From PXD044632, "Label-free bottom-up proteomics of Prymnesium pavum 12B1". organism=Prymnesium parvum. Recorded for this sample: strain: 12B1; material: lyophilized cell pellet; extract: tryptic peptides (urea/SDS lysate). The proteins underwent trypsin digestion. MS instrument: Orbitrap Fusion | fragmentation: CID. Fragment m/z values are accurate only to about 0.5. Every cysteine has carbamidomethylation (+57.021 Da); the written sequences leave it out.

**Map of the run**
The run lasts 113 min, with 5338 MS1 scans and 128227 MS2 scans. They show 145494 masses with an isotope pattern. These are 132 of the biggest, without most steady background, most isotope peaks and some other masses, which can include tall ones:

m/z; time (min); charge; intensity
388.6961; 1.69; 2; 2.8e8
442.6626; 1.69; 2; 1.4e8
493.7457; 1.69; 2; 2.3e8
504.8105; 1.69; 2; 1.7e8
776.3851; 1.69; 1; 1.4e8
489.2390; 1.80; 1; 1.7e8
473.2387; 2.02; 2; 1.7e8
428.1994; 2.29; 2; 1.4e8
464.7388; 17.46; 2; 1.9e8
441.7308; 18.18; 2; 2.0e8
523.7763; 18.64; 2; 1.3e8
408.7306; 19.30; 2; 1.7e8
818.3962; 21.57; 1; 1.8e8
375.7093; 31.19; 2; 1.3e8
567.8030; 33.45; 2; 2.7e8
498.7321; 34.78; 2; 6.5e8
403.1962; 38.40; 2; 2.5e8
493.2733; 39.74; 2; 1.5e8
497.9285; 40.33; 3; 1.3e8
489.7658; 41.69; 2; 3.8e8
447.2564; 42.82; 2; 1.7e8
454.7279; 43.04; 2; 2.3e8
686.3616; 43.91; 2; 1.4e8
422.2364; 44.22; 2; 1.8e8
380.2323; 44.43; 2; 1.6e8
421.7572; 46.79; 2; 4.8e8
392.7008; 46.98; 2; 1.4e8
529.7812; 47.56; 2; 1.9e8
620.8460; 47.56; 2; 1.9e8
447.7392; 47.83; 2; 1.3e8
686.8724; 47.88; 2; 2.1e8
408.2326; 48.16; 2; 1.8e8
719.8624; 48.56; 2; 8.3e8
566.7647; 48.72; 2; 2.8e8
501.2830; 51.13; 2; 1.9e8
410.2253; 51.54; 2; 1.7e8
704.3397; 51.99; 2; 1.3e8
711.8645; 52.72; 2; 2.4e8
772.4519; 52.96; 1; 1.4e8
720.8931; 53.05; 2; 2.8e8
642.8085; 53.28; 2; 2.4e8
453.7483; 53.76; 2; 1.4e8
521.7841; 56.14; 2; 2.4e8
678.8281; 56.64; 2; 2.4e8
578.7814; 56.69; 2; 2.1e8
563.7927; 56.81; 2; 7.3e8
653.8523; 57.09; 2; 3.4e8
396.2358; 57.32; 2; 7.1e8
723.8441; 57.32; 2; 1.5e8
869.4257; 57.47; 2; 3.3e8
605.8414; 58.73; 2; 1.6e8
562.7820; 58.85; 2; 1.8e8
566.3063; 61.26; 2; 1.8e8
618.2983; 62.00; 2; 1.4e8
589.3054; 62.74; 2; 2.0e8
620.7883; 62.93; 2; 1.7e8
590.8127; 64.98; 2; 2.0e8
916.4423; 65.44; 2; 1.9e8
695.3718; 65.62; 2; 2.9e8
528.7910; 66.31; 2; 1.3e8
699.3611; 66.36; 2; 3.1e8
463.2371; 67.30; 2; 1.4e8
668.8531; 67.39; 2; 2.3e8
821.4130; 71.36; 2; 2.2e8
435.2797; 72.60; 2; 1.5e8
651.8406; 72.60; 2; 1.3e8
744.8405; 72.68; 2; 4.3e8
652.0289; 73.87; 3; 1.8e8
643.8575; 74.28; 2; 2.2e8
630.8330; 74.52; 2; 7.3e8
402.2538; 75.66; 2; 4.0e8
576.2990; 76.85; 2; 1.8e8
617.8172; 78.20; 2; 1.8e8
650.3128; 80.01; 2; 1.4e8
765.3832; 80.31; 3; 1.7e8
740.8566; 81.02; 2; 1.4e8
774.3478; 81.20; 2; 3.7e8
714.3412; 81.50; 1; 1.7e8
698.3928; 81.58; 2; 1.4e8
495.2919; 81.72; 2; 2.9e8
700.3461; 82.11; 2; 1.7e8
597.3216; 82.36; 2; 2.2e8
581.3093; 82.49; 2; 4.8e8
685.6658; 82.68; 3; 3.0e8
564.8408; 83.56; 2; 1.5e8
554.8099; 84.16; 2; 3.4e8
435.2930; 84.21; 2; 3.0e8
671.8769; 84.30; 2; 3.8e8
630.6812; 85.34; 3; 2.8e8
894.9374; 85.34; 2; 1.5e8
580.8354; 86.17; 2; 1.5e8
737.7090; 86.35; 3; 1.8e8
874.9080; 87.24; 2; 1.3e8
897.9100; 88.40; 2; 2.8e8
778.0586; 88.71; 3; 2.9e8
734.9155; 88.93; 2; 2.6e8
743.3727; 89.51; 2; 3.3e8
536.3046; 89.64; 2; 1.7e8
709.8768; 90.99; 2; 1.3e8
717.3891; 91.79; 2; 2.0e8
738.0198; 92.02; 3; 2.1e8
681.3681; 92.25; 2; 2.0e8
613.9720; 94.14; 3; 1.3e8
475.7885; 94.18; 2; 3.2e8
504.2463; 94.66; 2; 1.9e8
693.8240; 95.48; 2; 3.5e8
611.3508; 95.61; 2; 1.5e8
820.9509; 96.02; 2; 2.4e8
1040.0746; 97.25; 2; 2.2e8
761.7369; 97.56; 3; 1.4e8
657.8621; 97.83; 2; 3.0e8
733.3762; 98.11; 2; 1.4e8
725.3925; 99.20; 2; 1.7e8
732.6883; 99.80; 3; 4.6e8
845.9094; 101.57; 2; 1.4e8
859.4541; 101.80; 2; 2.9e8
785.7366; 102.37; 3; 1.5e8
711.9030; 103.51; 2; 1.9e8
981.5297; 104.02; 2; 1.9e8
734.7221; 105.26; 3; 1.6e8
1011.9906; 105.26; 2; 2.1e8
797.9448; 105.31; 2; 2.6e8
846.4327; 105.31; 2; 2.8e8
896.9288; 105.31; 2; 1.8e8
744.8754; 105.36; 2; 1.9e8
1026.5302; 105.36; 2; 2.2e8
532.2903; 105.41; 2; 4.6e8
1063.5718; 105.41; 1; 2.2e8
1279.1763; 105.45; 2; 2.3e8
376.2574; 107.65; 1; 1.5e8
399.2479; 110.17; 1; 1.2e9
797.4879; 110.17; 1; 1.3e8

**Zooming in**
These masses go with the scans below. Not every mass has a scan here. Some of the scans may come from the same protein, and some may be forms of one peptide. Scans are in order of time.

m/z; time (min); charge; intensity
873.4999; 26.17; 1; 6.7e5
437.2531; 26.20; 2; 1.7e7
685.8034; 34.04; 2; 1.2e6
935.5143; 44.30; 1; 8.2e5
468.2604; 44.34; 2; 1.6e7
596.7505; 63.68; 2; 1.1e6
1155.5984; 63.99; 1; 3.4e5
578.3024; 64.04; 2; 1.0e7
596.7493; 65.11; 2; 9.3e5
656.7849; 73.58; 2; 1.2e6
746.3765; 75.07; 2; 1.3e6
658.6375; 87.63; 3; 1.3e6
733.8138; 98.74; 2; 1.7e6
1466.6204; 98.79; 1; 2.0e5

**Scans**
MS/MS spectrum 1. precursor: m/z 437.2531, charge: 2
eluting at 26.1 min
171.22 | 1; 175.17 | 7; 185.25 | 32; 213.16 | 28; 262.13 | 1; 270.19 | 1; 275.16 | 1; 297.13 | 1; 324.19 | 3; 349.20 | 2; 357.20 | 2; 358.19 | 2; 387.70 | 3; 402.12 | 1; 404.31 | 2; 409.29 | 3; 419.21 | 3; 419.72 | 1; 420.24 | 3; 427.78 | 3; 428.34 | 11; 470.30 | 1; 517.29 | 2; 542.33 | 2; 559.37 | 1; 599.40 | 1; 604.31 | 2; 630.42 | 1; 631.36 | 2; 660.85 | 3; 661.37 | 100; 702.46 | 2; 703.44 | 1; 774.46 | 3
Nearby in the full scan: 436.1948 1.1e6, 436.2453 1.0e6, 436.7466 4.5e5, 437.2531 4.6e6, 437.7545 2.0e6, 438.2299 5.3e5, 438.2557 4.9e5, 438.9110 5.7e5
What each peak is:
  275.16 y2 +QK
  604.31 y5 +SIE
  661.37 y6 +G
  774.46 y7 +I
  387.70 y7 2+
  213.16 b2 +VI
  357.20 b4 +GS
  470.30 b5 +I
  185.25 a2
  428.34 precursor-H2O 2+
Top candidate: VIGSIEQK
Estimated confidence: 99%
Source protein: 14-3-3 domain-containing protein (AB1Y20_000121, A0AB34K6X7)

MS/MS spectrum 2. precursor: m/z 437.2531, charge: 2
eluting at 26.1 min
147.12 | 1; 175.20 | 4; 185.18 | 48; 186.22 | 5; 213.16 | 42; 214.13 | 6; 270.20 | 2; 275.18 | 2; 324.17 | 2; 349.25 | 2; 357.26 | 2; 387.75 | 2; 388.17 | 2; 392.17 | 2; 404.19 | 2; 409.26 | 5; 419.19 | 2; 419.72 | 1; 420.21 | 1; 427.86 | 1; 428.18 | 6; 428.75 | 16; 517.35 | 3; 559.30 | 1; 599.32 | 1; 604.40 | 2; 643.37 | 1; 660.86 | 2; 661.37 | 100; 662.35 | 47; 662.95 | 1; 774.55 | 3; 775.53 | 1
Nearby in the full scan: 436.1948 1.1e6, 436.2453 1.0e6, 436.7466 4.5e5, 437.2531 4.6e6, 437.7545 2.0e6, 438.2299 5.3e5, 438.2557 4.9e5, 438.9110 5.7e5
Same precursor as scan 1 and at about the same time. The peaks in common include that scan's b2, b4, y2, y6 and y7.
What each peak is:
  147.12 y1 +K
  275.18 y2 +Q
  404.19 y3 +E
  517.35 y4 +I
  661.37 y6 +GS
  774.55 y7 +I
  213.16 b2 +VI
  270.20 b3 +G
  357.26 b4 +S
  599.32 b6 +IE
  185.18 a2
  428.18 precursor-H2O 2+
  662.35 y6 M+1
  775.53 y7 M+1
Top candidate: VIGSIEQK
Estimated confidence: 99%
Source protein: 14-3-3 domain-containing protein (AB1Y20_000121, A0AB34K6X7)

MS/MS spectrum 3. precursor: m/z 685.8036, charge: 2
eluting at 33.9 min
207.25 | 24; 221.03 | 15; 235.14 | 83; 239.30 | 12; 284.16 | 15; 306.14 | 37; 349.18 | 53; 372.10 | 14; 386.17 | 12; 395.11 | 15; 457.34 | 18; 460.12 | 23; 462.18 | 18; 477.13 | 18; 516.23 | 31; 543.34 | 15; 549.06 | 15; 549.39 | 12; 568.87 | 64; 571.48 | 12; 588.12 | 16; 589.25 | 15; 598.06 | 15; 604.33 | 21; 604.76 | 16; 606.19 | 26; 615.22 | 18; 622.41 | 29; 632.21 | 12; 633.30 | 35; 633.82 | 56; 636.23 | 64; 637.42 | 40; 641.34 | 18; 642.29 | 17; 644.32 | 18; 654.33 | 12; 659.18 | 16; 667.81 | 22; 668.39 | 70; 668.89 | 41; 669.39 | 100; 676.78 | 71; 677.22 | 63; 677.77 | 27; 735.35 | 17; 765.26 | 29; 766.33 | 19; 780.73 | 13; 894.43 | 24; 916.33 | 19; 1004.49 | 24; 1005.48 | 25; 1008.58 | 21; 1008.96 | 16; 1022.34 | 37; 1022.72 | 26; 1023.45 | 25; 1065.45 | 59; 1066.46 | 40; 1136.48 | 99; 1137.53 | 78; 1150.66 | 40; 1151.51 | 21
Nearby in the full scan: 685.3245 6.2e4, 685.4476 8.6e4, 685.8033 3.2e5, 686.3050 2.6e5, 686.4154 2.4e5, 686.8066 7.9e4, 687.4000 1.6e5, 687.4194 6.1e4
What each peak is:
  221.03 y2 +DS
  349.18 y3 +K
  462.18 y4 +L
  549.06 y5 +S
  636.23 y6 +S
  765.26 y7 +E
  894.43 y8 +E
  1008.58 y9 +N
  1065.45 y10 +G
  1136.48 y11 +A
  568.87 y11 2+
  604.33 y12 2+ +A
  235.14 b2 +YA
  306.14 b3 +A
  477.13 b5 +GN
  606.19 b6 +E
  735.35 b7 +E
  1022.34 b10 +SSL
  1150.66 b11 +K
  633.30 b12 2+ +D
  460.12 b5-NH3
  588.12 b6-H2O
  1004.49 b10-H2O
  1005.48 b10-NH3
  207.25 a2
  676.78 precursor-H2O 2+
  1066.46 y10 M+1
  1137.53 y11 M+1
  1151.51 b11 M+1
Top candidate: YAAGNEESSLKDS
Estimated confidence: 99%
Source protein: TLC domain-containing protein (AB1Y20_020269, A0AB34JUQ8)

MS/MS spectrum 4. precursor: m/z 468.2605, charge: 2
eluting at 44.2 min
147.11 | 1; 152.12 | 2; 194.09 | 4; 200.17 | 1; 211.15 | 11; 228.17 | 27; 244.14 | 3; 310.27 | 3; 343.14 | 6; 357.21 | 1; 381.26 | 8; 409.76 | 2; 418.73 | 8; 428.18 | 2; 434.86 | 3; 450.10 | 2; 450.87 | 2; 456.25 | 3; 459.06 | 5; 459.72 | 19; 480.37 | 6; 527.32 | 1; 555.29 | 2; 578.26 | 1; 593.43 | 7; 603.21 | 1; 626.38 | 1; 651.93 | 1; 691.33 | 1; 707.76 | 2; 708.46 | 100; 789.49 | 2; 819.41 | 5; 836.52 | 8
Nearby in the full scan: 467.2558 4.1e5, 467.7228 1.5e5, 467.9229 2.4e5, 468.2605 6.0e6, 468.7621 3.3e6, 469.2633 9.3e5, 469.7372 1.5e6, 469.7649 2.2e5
What each peak is:
  310.27 y2 +YK
  381.26 y3 +A
  480.37 y4 +V
  593.43 y5 +I
  708.46 y6 +D
  836.52 y7 +Q
  418.73 y7 2+
  228.17 b2 +VQ
  343.14 b3 +D
  456.25 b4 +I
  555.29 b5 +V
  626.38 b6 +A
  789.49 b7 +Y
  819.41 y7-NH3
  409.76 y7-H2O 2+
  211.15 b2-NH3
  200.17 a2
Top candidate: VQDIVAYK
Estimated confidence: 99%
Source protein: 14-3-3 domain-containing protein (AB1Y20_000121, A0AB34K6X7)

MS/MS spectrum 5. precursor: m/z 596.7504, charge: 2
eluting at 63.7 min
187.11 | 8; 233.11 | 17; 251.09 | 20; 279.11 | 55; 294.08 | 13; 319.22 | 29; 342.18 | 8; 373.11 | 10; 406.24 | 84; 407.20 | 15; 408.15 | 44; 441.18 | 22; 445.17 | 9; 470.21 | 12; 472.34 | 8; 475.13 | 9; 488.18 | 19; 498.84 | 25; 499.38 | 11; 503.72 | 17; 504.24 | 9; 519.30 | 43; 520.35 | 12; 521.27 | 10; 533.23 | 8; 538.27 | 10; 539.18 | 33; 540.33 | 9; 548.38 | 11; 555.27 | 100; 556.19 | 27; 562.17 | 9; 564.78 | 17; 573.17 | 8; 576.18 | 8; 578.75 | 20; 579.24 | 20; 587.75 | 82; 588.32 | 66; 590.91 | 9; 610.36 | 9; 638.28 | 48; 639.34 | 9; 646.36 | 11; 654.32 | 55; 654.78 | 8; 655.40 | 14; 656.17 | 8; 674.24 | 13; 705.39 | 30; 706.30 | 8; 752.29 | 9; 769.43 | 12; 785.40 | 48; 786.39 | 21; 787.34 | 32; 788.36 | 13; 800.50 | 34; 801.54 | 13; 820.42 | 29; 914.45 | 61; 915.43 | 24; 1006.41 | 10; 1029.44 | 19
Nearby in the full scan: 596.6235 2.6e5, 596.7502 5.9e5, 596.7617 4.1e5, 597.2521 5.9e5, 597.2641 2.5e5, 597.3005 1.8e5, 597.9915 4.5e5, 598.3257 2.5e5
What each peak is:
  294.08 y2 +M(+15.99)K
  441.18 y3 +F
  555.27 y4 +N
  654.32 y5 +V
  785.40 y6 +M
  914.45 y7 +E
  1029.44 y8 +D
  279.11 b2 +YD
  408.15 b3 +E
  539.18 b4 +M
  638.28 b5 +V
  752.29 b6 +N
  538.27 y4-NH3
  251.09 a2
  587.75 precursor-H2O 2+
  540.33 b4 M+1
  556.19 y4 M+1
  639.34 b5 M+1
  786.39 y6 M+1
  915.43 y7 M+1
Top candidate: YDEMVNFM(+15.99)K
Estimated confidence: 99%
Source protein: 14-3-3 domain-containing protein (AB1Y20_000121, A0AB34K6X7)

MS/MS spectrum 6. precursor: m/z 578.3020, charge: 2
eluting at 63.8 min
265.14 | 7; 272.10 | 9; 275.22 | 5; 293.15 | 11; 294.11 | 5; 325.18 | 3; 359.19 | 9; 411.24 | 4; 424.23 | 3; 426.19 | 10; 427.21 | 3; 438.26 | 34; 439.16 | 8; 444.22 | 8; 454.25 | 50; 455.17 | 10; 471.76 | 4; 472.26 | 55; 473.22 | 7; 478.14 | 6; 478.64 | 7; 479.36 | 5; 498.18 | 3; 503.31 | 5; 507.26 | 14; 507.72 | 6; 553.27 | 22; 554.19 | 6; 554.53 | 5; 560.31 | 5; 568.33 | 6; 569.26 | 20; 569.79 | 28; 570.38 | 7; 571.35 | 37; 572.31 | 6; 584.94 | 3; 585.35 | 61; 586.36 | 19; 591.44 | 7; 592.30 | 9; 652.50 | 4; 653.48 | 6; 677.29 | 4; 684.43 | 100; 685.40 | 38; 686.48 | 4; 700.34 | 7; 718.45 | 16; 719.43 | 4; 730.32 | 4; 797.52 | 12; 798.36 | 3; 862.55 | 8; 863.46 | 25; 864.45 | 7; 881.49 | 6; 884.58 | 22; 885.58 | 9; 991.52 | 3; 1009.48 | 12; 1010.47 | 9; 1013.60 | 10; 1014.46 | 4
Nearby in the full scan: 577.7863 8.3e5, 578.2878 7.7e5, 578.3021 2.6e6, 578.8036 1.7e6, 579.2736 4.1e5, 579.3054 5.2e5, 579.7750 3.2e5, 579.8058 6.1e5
What each peak is:
  275.22 y2 +QK
  438.26 y3 +Y
  585.35 y4 +F
  684.43 y5 +V
  797.52 y6 +I
  884.58 y7 +S
  1013.60 y8 +E
  507.26 y8 2+
  272.10 b3 +AAE
  359.19 b4 +S
  472.26 b5 +I
  571.35 b6 +V
  718.45 b7 +F
  881.49 b8 +Y
  1009.48 b9 +Q
  568.33 y4-NH3
  454.25 b5-H2O
  553.27 b6-H2O
  700.34 b7-H2O
  863.46 b8-H2O
  991.52 b9-H2O
  569.26 precursor-H2O 2+
  439.16 y3 M+1
  455.17 b5-H2O M+1
  473.22 b5 M+1
  554.19 b6-H2O M+1
  572.31 b6 M+1
  586.36 y4 M+1
  685.40 y5 M+1
  719.43 b7 M+1
  798.36 y6 M+1
  864.45 b8-H2O M+1
  885.58 y7 M+1
  1010.47 b9 M+1
  1014.46 y8 M+1
Top candidate: AAESIVFYQK
Estimated confidence: 99%
Source protein: 14-3-3 domain-containing protein (AB1Y20_000121, A0AB34K6X7)

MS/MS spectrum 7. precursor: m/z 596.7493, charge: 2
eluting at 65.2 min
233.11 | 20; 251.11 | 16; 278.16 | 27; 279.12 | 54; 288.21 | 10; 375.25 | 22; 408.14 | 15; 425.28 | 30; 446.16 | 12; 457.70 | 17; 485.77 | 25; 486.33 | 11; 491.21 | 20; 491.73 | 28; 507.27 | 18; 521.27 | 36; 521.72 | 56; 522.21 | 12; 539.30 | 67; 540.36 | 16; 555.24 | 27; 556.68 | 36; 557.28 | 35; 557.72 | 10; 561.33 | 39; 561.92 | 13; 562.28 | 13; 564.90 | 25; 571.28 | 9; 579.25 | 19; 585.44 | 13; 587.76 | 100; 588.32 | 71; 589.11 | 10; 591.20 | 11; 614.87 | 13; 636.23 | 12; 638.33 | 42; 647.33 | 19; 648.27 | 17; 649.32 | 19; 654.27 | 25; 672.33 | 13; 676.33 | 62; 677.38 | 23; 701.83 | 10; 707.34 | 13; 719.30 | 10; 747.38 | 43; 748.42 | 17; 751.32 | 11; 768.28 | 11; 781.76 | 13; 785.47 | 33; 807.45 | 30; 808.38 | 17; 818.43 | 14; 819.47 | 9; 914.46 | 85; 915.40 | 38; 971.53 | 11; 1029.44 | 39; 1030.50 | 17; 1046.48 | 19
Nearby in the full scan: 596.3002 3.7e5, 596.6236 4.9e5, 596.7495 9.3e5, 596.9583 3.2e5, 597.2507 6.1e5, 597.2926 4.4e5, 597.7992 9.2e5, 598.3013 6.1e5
The same precursor as scan 5, but 2 min later. A modification may sit on another residue here, which would move the fragments between the two sites. Shared peaks include scan 5's b2, b3, y6, y7 and y8.
What each peak is:
  278.16 y2 +MK
  425.28 y3 +F
  539.30 y4 +N
  638.33 y5 +V
  785.47 y6 +M(+15.99)
  914.46 y7 +E
  457.70 y7 2+
  1029.44 y8 +D
  279.12 b2 +YD
  408.14 b3 +E
  555.24 b4 +M(+15.99)
  654.27 b5 +V
  768.28 b6 +N
  1046.48 b8 +FM
  636.23 b5-H2O
  751.32 b6-NH3
  251.11 a2
  587.76 precursor-H2O 2+
  540.36 y4 M+1
  1030.50 y8 M+1
Top candidate: YDEM(+15.99)VNFMK
Estimated confidence: 99%
Source protein: 14-3-3 domain-containing protein (AB1Y20_000121, A0AB34K6X7)

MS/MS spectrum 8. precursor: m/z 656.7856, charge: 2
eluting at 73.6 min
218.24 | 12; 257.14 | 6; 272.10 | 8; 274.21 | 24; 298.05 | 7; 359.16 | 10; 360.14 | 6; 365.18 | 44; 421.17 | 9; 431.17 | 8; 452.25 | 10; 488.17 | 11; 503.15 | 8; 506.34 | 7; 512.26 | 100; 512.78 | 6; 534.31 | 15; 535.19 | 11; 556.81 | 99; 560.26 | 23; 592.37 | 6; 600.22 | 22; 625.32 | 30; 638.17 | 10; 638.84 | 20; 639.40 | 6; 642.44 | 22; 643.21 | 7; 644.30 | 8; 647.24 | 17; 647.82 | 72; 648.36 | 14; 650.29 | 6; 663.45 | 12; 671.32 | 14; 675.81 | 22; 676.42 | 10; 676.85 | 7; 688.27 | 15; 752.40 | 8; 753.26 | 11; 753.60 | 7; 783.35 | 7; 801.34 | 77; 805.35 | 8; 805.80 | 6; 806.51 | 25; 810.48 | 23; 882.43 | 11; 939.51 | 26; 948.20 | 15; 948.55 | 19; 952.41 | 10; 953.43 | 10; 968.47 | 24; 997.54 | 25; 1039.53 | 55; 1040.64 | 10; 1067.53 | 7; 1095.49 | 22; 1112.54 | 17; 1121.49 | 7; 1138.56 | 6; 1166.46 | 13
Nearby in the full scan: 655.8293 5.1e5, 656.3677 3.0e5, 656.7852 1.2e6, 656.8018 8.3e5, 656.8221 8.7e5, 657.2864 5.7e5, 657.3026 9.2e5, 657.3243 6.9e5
What each peak is:
  218.24 y2 +AK
  365.18 y3 +M(+15.99)
  512.26 y4 +F
  625.32 y5 +I
  882.43 y7 +EQ
  997.54 y8 +D
  431.17 b4
  560.26 b5 +E
  688.27 b6 +Q
  801.34 b7 +I
  948.55 b8 +F
  1095.49 b9 +M(+15.99)
  1166.46 b10 +A
  298.05 b3-H2O
  671.32 b6-NH3
  783.35 b7-H2O
  1067.53 a9
  1138.56 a10
  647.82 precursor-H2O 2+
Top candidate: (+42.01)-GSEDEQIFM(+15.99)AK
Estimated confidence: 99%
Source protein: 14-3-3 domain-containing protein (AB1Y20_000121, A0AB34K6X7)

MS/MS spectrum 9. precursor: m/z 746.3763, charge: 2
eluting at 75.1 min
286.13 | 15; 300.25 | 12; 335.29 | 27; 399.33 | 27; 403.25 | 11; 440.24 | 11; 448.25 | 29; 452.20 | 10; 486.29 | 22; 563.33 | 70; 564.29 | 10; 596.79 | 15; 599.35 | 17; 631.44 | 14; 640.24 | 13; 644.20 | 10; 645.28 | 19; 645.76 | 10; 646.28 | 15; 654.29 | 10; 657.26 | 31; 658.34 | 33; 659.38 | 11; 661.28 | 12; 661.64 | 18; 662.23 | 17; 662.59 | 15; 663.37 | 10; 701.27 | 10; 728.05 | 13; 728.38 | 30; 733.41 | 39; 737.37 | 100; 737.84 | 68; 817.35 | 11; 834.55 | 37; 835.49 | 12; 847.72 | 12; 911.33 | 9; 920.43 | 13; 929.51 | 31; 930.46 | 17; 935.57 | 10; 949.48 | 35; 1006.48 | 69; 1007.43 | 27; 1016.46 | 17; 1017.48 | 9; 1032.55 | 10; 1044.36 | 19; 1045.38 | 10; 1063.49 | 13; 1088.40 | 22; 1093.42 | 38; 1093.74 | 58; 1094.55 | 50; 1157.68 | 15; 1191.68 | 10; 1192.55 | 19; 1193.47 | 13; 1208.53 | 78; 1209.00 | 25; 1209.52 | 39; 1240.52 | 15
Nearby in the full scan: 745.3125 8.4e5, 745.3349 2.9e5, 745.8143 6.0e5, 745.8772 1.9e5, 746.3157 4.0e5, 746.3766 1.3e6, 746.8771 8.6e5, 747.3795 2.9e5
What each peak is:
  335.29 y3 +TSK
  448.25 y4 +L
  563.33 y5 +D
  662.23 y6 +V
  733.41 y7 +A
  834.55 y8 +T
  949.48 y9 +D
  1006.48 y10 +G
  1093.74 y11 +S
  1208.53 y12 +D
  661.64 y13 2+ +I
  399.33 b4
  486.29 b5 +S
  658.34 b7 +GD
  929.51 b10 +TAV
  1044.36 b11 +D
  1157.68 b12 +L
  645.28 y6-NH3
  640.24 b7-H2O
  911.33 b10-H2O
  1240.52 b13-H2O
  737.37 precursor-H2O 2+
  564.29 y5 M+1
  659.38 b7 M+1
  835.49 y8 M+1
  930.46 b10 M+1
  1007.43 y10 M+1
  1045.38 b11 M+1
  1094.55 y11 M+1
Top candidate: LGIDSGDTAVDLTSK
Estimated confidence: 99%
Source protein: RRM domain-containing protein (AB1Y20_013294, A0AB34IMT0)

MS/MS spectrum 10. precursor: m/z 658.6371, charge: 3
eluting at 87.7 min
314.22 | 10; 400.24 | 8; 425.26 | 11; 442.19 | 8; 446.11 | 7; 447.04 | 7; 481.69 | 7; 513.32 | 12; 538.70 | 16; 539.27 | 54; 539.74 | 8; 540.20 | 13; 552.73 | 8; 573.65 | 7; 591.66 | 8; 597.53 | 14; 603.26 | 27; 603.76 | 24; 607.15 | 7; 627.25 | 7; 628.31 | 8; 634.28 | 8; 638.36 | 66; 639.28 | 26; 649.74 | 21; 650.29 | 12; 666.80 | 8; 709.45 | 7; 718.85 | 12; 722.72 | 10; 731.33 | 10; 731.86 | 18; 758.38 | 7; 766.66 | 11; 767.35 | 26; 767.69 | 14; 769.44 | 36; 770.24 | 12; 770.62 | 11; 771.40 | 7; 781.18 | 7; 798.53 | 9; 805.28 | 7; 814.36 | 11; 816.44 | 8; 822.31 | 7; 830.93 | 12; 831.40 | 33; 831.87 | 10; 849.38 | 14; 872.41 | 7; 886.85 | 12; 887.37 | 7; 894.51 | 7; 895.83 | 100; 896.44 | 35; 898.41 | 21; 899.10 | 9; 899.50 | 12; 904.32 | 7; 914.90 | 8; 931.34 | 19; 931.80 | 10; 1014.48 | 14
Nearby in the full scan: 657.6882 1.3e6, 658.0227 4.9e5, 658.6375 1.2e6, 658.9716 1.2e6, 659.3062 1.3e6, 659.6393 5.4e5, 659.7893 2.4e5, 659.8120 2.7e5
Compared with scan 7, the neutral mass is about 781.41 Da heavier. Recurring here: that scan's y3, y4 and y5.
What each peak is:
  425.26 y3 +FMK
  539.27 y4 +N
  638.36 y5 +V
  769.44 y6 +M
  898.41 y7 +E
  666.80 y10 2+ +RYD
  731.33 y11 2+ +E
  830.93 y13 2+ +QA
  895.83 y14 2+ +E
  314.22 b3 +LAE
  442.19 b4 +Q
  513.32 b5 +A
  798.53 b7 +ER
  538.70 b9 2+ +YD
  603.26 b10 2+ +E
  849.38 b14 2+
  914.90 b15 2+ +M
  709.45 b12-H2O 2+
  639.28 y5 M+1
Top candidate: LAEQAERYDEMVNFMK
Estimated confidence: 99%
Source protein: 14-3-3 domain-containing protein (AB1Y20_000121, A0AB34K6X7)

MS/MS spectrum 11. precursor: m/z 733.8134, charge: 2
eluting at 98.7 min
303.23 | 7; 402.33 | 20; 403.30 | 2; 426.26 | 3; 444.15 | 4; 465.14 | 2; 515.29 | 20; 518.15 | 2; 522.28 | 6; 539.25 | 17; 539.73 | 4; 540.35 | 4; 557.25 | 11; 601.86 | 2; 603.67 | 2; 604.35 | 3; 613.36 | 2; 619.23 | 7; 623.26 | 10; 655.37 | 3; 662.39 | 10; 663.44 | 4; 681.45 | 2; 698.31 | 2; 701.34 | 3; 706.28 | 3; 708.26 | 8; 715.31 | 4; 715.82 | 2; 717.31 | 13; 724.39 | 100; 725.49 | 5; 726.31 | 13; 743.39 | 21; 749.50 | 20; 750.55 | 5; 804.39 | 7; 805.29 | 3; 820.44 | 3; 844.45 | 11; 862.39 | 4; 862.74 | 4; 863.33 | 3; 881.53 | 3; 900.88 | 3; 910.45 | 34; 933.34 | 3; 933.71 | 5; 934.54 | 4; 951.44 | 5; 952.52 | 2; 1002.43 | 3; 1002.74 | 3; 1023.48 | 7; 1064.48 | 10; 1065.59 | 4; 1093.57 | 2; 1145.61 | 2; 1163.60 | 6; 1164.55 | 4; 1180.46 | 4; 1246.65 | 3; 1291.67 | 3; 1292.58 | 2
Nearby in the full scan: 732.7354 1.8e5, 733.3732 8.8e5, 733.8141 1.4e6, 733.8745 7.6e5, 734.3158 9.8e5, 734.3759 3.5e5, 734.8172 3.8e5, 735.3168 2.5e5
What each peak is:
  465.14 y4
  623.26 y6 +SA
  724.39 y7 +T
  910.45 y8 +W
  1023.48 y9 +L
  444.15 b4
  557.25 b5 +L
  743.39 b6 +W
  844.45 b7 +T
  1002.43 b9 +SA
  1246.65 b11 +DE
  518.15 y5-H2O
  706.28 y7-H2O
  426.26 b4-H2O
  539.25 b5-H2O
  726.31 b6-NH3
Top candidate: DNLTLWTSADEDS
Estimated confidence: 99%
Source protein: 14-3-3 domain-containing protein (AB1Y20_000121, A0AB34K6X7)

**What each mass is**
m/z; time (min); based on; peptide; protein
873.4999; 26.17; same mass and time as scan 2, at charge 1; VIGSIEQK; 14-3-3 domain-containing protein (A0AB34K6X7)
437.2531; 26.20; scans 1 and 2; VIGSIEQK; 14-3-3 domain-containing protein (A0AB34K6X7)
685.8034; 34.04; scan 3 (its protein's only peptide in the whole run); YAAGNEESSLKDS; TLC domain-containing protein (A0AB34JUQ8) (rests on one peptide)
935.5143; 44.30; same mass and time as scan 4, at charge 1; VQDIVAYK; 14-3-3 domain-containing protein (A0AB34K6X7)
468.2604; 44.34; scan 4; VQDIVAYK; 14-3-3 domain-containing protein (A0AB34K6X7)
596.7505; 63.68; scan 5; YDEMVNFM(+15.99)K; 14-3-3 domain-containing protein (A0AB34K6X7)
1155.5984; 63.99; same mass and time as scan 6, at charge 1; AAESIVFYQK; 14-3-3 domain-containing protein (A0AB34K6X7)
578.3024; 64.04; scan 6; AAESIVFYQK; 14-3-3 domain-containing protein (A0AB34K6X7)
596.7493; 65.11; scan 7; YDEM(+15.99)VNFMK; 14-3-3 domain-containing protein (A0AB34K6X7)
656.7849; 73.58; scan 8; (+42.01)-GSEDEQIFM(+15.99)AK; 14-3-3 domain-containing protein (A0AB34K6X7)
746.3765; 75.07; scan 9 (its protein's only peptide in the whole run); LGIDSGDTAVDLTSK; RRM domain-containing protein (A0AB34IMT0) (rests on one peptide)
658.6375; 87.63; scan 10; LAEQAERYDEMVNFMK; 14-3-3 domain-containing protein (A0AB34K6X7)
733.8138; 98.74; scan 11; DNLTLWTSADEDS; 14-3-3 domain-containing protein (A0AB34K6X7)
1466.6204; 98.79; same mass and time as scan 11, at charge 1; DNLTLWTSADEDS; 14-3-3 domain-containing protein (A0AB34K6X7)

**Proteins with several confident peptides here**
- Scans 1, 2, 4, 5, 6, 7, 8, 10 and 11: 7 peptides of 14-3-3 domain-containing protein (AB1Y20_000121, A0AB34K6X7). These scans cover residues 2-28, 62-69, 79-86, 117-126 and 229-241 of its 241 residues.